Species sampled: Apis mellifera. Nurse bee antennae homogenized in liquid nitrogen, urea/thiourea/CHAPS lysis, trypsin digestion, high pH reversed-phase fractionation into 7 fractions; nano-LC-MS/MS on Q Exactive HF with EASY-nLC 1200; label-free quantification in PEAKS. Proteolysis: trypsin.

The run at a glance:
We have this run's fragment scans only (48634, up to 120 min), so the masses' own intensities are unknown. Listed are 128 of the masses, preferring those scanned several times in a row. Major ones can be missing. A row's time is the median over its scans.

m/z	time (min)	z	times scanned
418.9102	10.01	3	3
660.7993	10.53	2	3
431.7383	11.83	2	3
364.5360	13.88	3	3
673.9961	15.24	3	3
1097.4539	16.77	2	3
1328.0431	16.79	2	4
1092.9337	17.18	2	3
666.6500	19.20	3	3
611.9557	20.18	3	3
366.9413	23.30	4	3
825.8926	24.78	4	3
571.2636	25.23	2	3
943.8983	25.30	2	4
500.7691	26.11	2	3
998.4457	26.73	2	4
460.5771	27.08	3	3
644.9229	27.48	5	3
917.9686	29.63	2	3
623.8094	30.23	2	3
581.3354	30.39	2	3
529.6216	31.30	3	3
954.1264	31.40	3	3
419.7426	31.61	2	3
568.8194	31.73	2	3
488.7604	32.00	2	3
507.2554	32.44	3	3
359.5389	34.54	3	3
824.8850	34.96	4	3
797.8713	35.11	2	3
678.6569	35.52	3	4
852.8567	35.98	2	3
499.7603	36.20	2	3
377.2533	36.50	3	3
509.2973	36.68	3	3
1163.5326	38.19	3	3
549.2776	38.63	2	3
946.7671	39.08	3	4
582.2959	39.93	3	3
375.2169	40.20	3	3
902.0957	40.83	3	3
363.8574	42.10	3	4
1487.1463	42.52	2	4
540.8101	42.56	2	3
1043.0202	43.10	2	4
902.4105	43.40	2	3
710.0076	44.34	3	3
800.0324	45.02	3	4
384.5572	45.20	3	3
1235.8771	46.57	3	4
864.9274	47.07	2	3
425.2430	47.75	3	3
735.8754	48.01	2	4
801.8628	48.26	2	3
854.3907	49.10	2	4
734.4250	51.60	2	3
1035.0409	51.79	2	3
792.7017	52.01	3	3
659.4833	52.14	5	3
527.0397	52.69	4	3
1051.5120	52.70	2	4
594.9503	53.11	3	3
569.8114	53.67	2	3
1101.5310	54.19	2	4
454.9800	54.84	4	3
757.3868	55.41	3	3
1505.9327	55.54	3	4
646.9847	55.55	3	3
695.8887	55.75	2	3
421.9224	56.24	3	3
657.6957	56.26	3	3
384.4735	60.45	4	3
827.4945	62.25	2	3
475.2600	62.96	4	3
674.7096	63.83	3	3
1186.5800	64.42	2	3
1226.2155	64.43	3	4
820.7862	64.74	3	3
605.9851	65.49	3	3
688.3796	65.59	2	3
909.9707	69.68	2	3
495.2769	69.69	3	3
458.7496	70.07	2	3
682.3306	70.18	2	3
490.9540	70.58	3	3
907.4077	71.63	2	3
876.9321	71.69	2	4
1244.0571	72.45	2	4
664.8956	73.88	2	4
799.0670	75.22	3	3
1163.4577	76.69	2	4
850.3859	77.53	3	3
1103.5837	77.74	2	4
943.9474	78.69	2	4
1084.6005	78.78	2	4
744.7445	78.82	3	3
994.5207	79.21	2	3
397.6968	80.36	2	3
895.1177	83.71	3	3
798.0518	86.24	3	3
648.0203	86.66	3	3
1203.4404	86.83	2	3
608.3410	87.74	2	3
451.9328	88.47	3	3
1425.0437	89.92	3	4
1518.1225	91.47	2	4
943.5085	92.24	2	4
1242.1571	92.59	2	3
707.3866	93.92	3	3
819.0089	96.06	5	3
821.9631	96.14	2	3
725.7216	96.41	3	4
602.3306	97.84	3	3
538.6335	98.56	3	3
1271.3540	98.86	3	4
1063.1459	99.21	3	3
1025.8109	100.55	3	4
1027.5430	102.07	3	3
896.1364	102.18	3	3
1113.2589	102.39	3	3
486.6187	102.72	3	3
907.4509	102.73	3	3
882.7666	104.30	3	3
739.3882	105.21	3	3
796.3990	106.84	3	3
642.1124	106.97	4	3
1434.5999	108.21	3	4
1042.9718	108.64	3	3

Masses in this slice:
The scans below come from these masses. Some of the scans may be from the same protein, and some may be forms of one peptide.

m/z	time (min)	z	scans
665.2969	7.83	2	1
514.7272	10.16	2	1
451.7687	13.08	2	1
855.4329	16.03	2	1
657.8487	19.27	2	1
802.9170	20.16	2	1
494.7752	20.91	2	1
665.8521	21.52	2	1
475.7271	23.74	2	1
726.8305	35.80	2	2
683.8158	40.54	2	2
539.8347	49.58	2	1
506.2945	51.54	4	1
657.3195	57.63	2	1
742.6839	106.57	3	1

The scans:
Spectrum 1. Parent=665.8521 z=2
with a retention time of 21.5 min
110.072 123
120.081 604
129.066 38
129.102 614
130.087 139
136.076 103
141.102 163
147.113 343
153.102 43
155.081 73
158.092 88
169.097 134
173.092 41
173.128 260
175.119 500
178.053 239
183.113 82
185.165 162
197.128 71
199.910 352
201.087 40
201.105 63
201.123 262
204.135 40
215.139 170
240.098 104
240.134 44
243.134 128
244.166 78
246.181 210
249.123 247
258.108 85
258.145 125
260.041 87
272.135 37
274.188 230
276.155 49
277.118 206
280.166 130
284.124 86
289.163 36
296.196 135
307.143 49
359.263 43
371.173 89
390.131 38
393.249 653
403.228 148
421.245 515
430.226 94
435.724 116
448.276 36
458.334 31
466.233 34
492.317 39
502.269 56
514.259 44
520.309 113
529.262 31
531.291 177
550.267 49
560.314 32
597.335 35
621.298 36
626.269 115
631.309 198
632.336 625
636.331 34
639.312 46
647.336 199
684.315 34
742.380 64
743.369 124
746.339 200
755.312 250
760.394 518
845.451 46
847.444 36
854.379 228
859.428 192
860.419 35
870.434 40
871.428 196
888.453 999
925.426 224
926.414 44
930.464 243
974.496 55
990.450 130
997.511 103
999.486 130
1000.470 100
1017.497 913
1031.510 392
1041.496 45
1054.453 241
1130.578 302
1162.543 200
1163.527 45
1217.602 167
ID: LSLEQQTQEVR
Match confidence: 99%
From: Stress response protein NST1 isoform X1 (552651, A0A7M7GYZ8)
Fragment annotation:
158.09	y1-NH3
173.13	a2
175.12	y1
183.11	b2-H2O
201.12	b2
274.19	y2
296.20	b3-H2O
403.23	y3
435.72	y7-H2O(2+)
514.26	y4-NH3
531.29	y4
632.34	y5
742.38	y6-H2O
743.37	y6-NH3
760.39	y6
870.43	y7-H2O
871.43	y7-NH3
888.45	y7
999.49	y8-H2O
1000.47	y8-NH3
1017.50	y8
1130.58	y9
1217.60	y10

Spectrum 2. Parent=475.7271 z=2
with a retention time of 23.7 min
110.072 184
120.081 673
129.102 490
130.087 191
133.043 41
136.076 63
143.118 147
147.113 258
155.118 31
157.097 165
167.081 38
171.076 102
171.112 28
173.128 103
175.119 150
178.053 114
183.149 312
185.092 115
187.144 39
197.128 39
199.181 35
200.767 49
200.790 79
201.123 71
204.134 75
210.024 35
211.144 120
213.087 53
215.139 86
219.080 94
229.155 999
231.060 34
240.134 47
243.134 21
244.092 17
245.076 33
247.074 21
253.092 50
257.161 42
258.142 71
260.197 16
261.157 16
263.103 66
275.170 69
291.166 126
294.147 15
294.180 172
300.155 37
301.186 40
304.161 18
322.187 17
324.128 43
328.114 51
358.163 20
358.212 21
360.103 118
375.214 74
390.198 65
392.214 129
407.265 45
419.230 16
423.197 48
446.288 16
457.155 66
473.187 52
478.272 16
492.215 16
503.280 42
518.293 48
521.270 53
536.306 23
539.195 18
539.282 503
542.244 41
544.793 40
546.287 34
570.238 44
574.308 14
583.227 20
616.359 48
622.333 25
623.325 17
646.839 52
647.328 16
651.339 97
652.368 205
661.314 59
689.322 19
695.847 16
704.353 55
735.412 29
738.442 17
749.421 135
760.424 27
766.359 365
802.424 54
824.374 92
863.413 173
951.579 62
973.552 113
ID: SPDDELFK
Match confidence: 99%
From: Carboxypeptidase D isoform X1 (LOC724816, A0A7M7L386)
Fragment annotation:
120.08	immonium F
129.10	y1-H2O
130.09	y1-NH3
147.11	y1
157.10	a2
167.08	b2-H2O
185.09	b2
294.18	y2
328.11	internal-PDD
358.16	internal-DEL
360.10	internal-DDE
407.27	y3
457.16	internal-PDDE
473.19	internal-DDEL
518.29	y4-H2O
536.31	y4
570.24	internal-PDDEL
651.34	y5
766.36	y6
863.41	y7
Likely also present: LSPIFTSGK [z=2] - b2 201.12, y2 204.13, y3 291.17, y4 392.21, y5 539.28, y6 652.37, y7 749.42

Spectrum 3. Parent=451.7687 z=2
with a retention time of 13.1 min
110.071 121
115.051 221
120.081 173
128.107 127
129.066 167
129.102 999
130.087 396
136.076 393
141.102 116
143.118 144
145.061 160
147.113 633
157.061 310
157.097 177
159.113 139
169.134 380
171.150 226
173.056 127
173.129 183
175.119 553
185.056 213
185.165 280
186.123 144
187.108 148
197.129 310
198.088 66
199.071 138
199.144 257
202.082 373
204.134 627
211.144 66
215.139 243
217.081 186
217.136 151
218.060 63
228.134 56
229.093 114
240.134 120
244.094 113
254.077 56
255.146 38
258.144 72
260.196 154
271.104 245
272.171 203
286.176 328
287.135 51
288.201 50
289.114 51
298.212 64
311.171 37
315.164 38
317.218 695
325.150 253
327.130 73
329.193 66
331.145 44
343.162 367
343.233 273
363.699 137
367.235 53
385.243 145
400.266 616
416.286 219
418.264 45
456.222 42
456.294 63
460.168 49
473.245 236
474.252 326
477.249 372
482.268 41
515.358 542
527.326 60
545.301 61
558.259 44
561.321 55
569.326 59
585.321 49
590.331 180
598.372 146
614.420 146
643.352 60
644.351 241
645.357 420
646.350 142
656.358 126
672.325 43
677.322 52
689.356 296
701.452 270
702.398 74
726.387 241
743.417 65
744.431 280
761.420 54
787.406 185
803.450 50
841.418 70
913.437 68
ID: SNSVVVIGK
Match confidence: 99%
From: Uncharacterized protein LOC408696 (408696, A0A7M7RB67)
Fragment annotation:
129.10	y1-H2O
130.09	y1-NH3
147.11	y1
185.06	b2-NH3
186.12	y2-H2O
187.11	y2-NH3
202.08	b2
204.13	y2
271.10	b3-H2O
286.18	internal-SVV
289.11	b3
298.21	internal-VVV
317.22	y3
385.24	internal-SVVV
416.29	y4
515.36	y5
614.42	y6
701.45	y7

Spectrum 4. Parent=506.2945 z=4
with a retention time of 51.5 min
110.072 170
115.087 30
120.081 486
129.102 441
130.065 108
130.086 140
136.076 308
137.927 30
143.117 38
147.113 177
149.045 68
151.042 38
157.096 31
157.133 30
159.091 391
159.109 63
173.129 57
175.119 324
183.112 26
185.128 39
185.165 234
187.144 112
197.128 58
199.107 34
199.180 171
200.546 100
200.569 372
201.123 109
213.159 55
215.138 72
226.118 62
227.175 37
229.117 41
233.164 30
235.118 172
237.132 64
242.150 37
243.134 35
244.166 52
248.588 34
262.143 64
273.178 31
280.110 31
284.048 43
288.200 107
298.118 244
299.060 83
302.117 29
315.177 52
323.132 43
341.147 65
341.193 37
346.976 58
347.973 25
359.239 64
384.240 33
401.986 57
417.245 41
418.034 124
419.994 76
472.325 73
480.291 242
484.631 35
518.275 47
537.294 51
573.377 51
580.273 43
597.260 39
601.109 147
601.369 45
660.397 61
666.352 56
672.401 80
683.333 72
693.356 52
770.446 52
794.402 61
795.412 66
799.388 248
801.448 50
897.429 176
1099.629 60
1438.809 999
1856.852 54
ID: ILDNKPSRPPMISTLALR
Match confidence: 99%
From: Voltage-gated potassium channel subunit beta-2 isoform X1 (LOC726238, A0A7M7MWA3)
Fragment annotation:
175.12	y1
199.18	a2
227.18	b2
288.20	y2
341.19	b9(3+)
359.24	y3
472.33	y4
573.38	y5
660.40	y6
1438.81	y13

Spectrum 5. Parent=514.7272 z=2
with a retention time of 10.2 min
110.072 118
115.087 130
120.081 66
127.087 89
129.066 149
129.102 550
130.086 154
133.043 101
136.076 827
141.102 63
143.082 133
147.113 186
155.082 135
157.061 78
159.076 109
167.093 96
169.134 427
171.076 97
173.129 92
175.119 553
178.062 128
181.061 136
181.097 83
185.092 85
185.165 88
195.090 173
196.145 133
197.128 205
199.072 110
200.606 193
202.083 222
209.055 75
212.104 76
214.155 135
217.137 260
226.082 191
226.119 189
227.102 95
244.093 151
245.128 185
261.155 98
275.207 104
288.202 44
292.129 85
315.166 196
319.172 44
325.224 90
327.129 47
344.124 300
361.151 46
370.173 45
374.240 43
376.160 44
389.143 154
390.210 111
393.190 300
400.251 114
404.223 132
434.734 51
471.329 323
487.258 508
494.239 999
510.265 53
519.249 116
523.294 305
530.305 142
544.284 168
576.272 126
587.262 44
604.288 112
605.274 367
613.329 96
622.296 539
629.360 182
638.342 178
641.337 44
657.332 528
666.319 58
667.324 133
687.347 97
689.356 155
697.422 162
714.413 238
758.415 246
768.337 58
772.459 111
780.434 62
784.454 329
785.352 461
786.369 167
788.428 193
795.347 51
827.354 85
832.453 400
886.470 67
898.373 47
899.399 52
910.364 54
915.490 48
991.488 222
ID: ENYQTMSR
Match confidence: 99%
From: Alpha-glucosidase (Q17058)
Fragment annotation:
136.08	immonium Y
175.12	y1
226.08	b2-H2O
244.09	b2
245.13	y2-NH3
361.15	internal-QTM
376.16	y3-NH3
389.14	b3-H2O
393.19	y3
494.24	y4
604.29	y5-H2O
605.27	y5-NH3
622.30	y5
768.34	y6-NH3
785.35	y6
899.40	y7
Likely also present: LMSPEPVKK [z=2] - y1 147.11, y2 275.21, y4 471.33, y6 697.42, y7 784.45, y8 915.49

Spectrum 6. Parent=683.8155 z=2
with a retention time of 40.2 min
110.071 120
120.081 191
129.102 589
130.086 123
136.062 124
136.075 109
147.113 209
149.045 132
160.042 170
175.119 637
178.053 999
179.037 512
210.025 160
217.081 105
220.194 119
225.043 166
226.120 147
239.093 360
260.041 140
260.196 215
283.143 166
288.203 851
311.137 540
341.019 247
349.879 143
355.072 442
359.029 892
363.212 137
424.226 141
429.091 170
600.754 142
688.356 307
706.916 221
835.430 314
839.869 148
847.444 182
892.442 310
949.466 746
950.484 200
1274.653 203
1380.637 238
ID: SSGGEGGFGDLDIR
Match confidence: 90%
From: Sodium/hydrogen exchanger (LOC552330, A0A7M7GNP7)
Fragment annotation:
120.08	immonium F
175.12	y1
288.20	y2
688.36	y6
835.43	y7
892.44	y8
949.47	y9

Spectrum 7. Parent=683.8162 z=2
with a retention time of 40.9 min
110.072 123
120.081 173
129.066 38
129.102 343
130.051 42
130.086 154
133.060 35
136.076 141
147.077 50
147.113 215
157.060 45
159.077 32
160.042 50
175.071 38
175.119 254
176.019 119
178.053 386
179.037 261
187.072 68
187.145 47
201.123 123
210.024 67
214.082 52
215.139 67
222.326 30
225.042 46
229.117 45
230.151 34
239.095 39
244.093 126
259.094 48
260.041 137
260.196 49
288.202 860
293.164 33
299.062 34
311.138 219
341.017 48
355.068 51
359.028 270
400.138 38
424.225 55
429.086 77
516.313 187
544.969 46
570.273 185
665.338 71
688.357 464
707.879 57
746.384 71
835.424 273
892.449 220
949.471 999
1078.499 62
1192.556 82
Same precursor as scan 6. The peaks in common include that scan's y1, y2, y6, y7, y8 and y9.
ID: SSGGEGGFGDLDIR
Match confidence: 99%
From: Sodium/hydrogen exchanger (LOC552330, A0A7M7GNP7)
Fragment annotation:
120.08	immonium F
147.08	a2
157.06	b2-H2O
159.08	internal-GE-CO
175.07	b2
175.12	y1
187.07	internal-GE
201.12	internal-DL-CO
214.08	b3-H2O
229.12	internal-DL
244.09	internal-GGE
288.20	y2
516.31	y4
688.36	y6
835.42	y7
892.45	y8
949.47	y9
1192.56	y12

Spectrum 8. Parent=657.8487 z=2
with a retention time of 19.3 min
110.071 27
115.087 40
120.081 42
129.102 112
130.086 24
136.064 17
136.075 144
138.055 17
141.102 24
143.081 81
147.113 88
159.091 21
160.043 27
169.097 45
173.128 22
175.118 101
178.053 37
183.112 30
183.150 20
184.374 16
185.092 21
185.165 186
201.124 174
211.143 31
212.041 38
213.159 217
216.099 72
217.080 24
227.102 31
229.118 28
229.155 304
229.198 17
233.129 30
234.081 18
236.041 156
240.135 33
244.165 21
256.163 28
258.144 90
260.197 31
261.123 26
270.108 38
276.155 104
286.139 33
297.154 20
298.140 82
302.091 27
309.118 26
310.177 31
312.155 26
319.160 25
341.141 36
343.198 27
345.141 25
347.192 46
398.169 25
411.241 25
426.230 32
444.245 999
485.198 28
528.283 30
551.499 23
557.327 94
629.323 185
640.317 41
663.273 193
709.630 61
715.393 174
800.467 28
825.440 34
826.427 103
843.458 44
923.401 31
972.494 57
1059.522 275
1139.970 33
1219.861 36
ID: AALSEQSALPAEK
Match confidence: 99%
From: Stress response protein NST1 isoform X1 (552651, A0A7M7GYZ8)
Fragment annotation:
115.09	a2
129.10	y1-H2O
130.09	y1-NH3
141.10	internal-PA-CO
143.08	b2
147.11	y1
169.10	internal-PA
173.13	internal-LS-CO
183.11	internal-LS-H2O
183.15	internal-LP-CO
201.12	internal-LS
211.14	internal-LP
216.10	internal-QS
217.08	internal-SE
256.16	b3
258.14	y2-H2O
276.16	y2
298.14	internal-PAE
343.20	b4
345.14	internal-SEQ
347.19	y3
426.23	y4-H2O
444.25	y4
557.33	y5
715.39	y7
825.44	y8-H2O
826.43	y8-NH3
843.46	y8
972.49	y9
1059.52	y10

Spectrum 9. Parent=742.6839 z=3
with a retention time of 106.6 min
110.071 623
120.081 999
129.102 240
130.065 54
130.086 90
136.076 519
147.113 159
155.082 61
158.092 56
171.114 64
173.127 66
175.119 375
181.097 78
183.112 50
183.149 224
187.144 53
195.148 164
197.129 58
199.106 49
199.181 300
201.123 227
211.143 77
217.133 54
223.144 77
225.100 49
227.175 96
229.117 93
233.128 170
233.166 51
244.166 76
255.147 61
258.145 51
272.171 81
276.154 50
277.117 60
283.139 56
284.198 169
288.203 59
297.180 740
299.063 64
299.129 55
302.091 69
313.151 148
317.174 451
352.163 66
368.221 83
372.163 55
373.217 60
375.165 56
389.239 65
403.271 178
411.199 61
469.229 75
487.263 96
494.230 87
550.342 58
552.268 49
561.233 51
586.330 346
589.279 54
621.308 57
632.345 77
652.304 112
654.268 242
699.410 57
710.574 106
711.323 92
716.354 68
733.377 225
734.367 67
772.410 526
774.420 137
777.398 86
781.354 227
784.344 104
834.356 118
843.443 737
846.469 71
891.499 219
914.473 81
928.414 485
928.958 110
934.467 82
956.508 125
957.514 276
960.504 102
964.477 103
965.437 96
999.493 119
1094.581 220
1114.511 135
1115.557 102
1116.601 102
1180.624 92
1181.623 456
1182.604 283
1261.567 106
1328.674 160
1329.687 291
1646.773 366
ID: HALGDC(cam)PTLFSVFEYENAR
Match confidence: 90%
From: Uncharacterized protein LOC408696 (408696, A0A7M7RB67)
Fragment annotation:
110.07	immonium H
120.08	immonium F
136.08	immonium Y
158.09	y1-NH3
175.12	y1
494.23	b5
652.30	y5
654.27	b6
781.35	y6
834.36	b8-H2O
928.41	y7
965.44	b9
1114.51	y9
1261.57	y10

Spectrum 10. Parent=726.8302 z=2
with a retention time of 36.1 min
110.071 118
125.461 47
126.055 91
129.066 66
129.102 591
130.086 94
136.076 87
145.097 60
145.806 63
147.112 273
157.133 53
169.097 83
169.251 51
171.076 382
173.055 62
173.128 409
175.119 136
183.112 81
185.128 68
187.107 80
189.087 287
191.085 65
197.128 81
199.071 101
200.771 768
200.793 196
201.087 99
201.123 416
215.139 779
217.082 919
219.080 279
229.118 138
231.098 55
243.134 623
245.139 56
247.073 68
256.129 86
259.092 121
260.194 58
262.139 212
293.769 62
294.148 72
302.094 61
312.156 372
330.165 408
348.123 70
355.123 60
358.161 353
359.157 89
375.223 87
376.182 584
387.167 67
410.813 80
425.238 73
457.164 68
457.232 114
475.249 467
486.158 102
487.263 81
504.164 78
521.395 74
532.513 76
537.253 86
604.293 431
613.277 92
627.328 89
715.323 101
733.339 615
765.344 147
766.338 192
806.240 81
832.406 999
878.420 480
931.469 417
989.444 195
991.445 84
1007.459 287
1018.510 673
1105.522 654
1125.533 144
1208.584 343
ID: TDMSSVVEEVNDK
Match confidence: 99%
From: Uncharacterized protein LOC412149 isoform X1 (412149, A0A7M7TFF9)
Fragment annotation:
129.10	y1-H2O
130.09	y1-NH3
147.11	y1
169.10	internal-SV-H2O
187.11	internal-SV
189.09	a2
191.09	internal-MS-CO
199.07	b2-H2O
201.12	internal-VE-CO
217.08	b2
219.08	internal-MS
229.12	internal-VE
231.10	internal-EE-CO
247.07	internal-DM
259.09	internal-EE
262.14	y2
348.12	b3
358.16	y6-H2O(2+)
359.16	y3-NH3
376.18	y3
457.23	y4-H2O
475.25	y4
604.29	y5
715.32	y6-H2O
733.34	y6
832.41	y7
931.47	y8
1018.51	y9
1105.52	y10

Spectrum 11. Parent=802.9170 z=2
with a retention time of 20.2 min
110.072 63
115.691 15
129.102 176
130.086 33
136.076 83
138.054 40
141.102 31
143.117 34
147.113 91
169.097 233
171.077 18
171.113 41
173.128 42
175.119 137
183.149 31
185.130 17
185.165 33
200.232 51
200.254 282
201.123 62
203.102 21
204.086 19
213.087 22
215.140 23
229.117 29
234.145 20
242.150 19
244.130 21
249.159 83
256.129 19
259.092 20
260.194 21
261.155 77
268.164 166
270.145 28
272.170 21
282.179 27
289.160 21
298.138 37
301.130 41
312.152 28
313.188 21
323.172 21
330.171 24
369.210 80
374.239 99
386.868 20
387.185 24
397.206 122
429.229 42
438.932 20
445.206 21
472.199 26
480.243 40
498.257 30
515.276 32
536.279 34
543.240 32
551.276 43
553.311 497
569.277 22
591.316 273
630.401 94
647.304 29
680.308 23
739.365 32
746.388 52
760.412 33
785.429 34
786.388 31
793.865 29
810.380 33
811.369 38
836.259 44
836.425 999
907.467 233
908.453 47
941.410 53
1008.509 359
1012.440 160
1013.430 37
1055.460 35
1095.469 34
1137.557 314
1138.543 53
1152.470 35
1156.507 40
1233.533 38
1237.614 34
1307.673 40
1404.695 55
ID: VTPAVETAPGEPPSPR
Match confidence: 99%
From: Uncharacterized protein LOC411575 isoform X1 (LOC411575, A0A7M7MW27)
Fragment annotation:
141.10	internal-PA-CO
143.12	internal-AV-CO
169.10	internal-PA
171.11	internal-AV
173.13	a2
175.12	y1
201.12	b2
229.12	internal-VE
268.16	internal-PAV
270.15	internal-TPA
272.17	y2
369.21	b4
397.21	internal-PAVE
498.26	internal-PAVET
536.28	y5-NH3
553.31	y5
569.28	y11(2+)
739.37	y7
836.43	y8
907.47	y9
1008.51	y10
1137.56	y11
1307.67	y13
1404.70	y14

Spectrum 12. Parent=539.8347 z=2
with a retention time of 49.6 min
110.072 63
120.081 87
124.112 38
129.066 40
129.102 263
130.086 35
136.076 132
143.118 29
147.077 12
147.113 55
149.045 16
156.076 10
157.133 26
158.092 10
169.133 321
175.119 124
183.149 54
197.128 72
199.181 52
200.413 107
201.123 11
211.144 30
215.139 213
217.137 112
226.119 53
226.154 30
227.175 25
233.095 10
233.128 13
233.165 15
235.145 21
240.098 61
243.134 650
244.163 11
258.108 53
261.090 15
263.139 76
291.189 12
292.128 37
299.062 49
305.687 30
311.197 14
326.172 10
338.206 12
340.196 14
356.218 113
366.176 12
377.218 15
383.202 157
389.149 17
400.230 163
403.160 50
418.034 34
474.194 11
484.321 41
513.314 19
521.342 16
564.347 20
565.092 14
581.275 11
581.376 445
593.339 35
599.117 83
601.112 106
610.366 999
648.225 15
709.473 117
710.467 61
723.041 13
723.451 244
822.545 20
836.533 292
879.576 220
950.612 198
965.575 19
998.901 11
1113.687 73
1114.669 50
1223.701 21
ID: LEILPLPQR
Match confidence: 99%
From: Uncharacterized protein LOC408696 (408696, A0A7M7RB67)
Fragment annotation:
158.09	y1-NH3
175.12	y1
183.15	internal-LP-CO
199.18	internal-IL-CO
211.14	internal-LP
215.14	a2
226.12	internal-PQ
227.18	internal-IL
243.13	b2
305.69	y5(2+)
338.21	b3-H2O
356.22	b3
383.20	y3-NH3
400.23	y3
513.31	y4
593.34	y5-NH3
610.37	y5
723.45	y6
836.53	y7
965.58	y8
Likely also present: LMEQYAGIKPPVLR [z=3] - y4 484.32, y5 581.38, y6 709.47, y8 879.58, y9 950.61

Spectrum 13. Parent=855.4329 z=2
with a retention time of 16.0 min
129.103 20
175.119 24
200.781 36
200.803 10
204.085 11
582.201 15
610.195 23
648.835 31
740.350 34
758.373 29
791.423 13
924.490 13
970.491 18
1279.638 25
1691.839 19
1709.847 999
ID: no confident match

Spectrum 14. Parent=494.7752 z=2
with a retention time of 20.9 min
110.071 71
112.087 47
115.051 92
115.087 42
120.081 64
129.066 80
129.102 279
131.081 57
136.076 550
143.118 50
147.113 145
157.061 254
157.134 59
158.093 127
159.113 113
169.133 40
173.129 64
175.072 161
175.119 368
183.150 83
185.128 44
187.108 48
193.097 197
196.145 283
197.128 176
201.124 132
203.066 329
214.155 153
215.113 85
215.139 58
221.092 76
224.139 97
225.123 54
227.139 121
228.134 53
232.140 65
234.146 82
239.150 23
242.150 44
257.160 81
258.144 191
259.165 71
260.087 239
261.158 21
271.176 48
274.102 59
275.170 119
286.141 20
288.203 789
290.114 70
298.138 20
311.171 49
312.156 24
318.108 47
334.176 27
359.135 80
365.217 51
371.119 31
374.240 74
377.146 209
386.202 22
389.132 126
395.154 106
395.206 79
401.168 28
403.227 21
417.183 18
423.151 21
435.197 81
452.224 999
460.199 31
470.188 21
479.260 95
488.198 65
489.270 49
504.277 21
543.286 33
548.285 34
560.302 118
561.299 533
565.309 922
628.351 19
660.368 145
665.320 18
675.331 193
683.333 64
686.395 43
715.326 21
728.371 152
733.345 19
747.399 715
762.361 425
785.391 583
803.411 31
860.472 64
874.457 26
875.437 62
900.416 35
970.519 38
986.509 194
ID: QLSVGTDLR
Match confidence: 99%
From: Uncharacterized protein LOC408696 (408696, A0A7M7RB67)
Fragment annotation:
112.09	immonium R-NH3
158.09	y1-NH3
175.12	y1
214.16	a2
224.14	b2-H2O
225.12	b2-NH3
242.15	b2
258.14	internal-VGT
271.18	y2-NH3
274.10	internal-GTD
288.20	y2
311.17	b3-H2O
312.16	b3-NH3
386.20	y3-NH3
403.23	y3
504.28	y4
543.29	y5-H2O
561.30	y5
660.37	y6
683.33	b7-H2O
747.40	y7
Likely also present: SDGFDKYR [z=2] - b2 203.07, b3 260.09, y5 728.37, y6 785.39, y7 900.42

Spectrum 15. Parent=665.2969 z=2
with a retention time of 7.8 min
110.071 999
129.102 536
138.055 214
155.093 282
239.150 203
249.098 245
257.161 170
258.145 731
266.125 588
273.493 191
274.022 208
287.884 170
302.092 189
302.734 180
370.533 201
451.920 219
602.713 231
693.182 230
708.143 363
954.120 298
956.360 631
ID: not identified

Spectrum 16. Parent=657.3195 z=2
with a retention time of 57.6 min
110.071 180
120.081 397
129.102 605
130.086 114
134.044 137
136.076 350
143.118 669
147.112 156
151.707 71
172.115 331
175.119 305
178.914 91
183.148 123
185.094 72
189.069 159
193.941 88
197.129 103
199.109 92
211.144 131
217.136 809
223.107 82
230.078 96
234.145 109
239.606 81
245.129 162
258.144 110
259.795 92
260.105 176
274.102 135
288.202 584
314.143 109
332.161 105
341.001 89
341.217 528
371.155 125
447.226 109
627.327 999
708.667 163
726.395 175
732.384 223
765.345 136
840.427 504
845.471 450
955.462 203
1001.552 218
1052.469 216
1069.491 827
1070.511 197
ID: MLNDNVFAFSR
Match confidence: 99%
From: Alpha-glucosidase (Q17058)
Fragment annotation:
120.08	immonium F
175.12	y1
217.14	a2
245.13	b2
627.33	y5
726.40	y6
840.43	y7
955.46	y8
1052.47	b9
1069.49	y9

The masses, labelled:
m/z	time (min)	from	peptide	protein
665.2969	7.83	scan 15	unknown	-
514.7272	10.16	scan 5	ENYQTMSR	Alpha-glucosidase (Q17058)
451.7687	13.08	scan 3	SNSVVVIGK	Uncharacterized protein LOC408696 (A0A7M7RB67)
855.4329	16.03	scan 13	unknown	-
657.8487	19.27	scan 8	AALSEQSALPAEK	Stress response protein NST1 isoform X1 (A0A7M7GYZ8)
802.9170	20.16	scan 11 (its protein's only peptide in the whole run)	VTPAVETAPGEPPSPR	Uncharacterized protein LOC411575 isoform X1 (A0A7M7MW27) (rests on one peptide)
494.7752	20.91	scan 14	QLSVGTDLR	Uncharacterized protein LOC408696 (A0A7M7RB67)
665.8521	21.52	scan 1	LSLEQQTQEVR	Stress response protein NST1 isoform X1 (A0A7M7GYZ8)
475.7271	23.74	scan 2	SPDDELFK	Carboxypeptidase D isoform X1 (A0A7M7L386)
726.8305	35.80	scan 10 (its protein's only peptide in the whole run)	TDMSSVVEEVNDK	Uncharacterized protein LOC412149 isoform X1 (A0A7M7TFF9) (rests on one peptide)
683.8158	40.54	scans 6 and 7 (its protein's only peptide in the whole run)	SSGGEGGFGDLDIR	Sodium/hydrogen exchanger (A0A7M7GNP7) (rests on one peptide)
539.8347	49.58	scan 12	LEILPLPQR	Uncharacterized protein LOC408696 (A0A7M7RB67)
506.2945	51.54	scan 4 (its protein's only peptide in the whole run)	ILDNKPSRPPMISTLALR	Voltage-gated potassium channel subunit beta-2 isoform X1 (A0A7M7MWA3) (rests on one peptide)
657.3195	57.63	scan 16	MLNDNVFAFSR	Alpha-glucosidase (Q17058)
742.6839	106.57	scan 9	HALGDC(cam)PTLFSVFEYENAR	Uncharacterized protein LOC408696 (A0A7M7RB67)

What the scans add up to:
- Scans 1 and 8: 2 peptides of Stress response protein NST1 isoform X1 (552651, A0A7M7GYZ8). These scans cover residues 183-193 and 331-343 of its 349 residues.
- Scans 3, 9, 12 and 14: 4 peptides of Uncharacterized protein LOC408696 (408696, A0A7M7RB67). These scans cover residues 124-132, 147-165, 180-188 and 190-198 of its 298 residues.
- Scans 5 and 16: 2 peptides of Alpha-glucosidase (Q17058). These scans cover residues 406-413 and 484-494 of its 567 residues.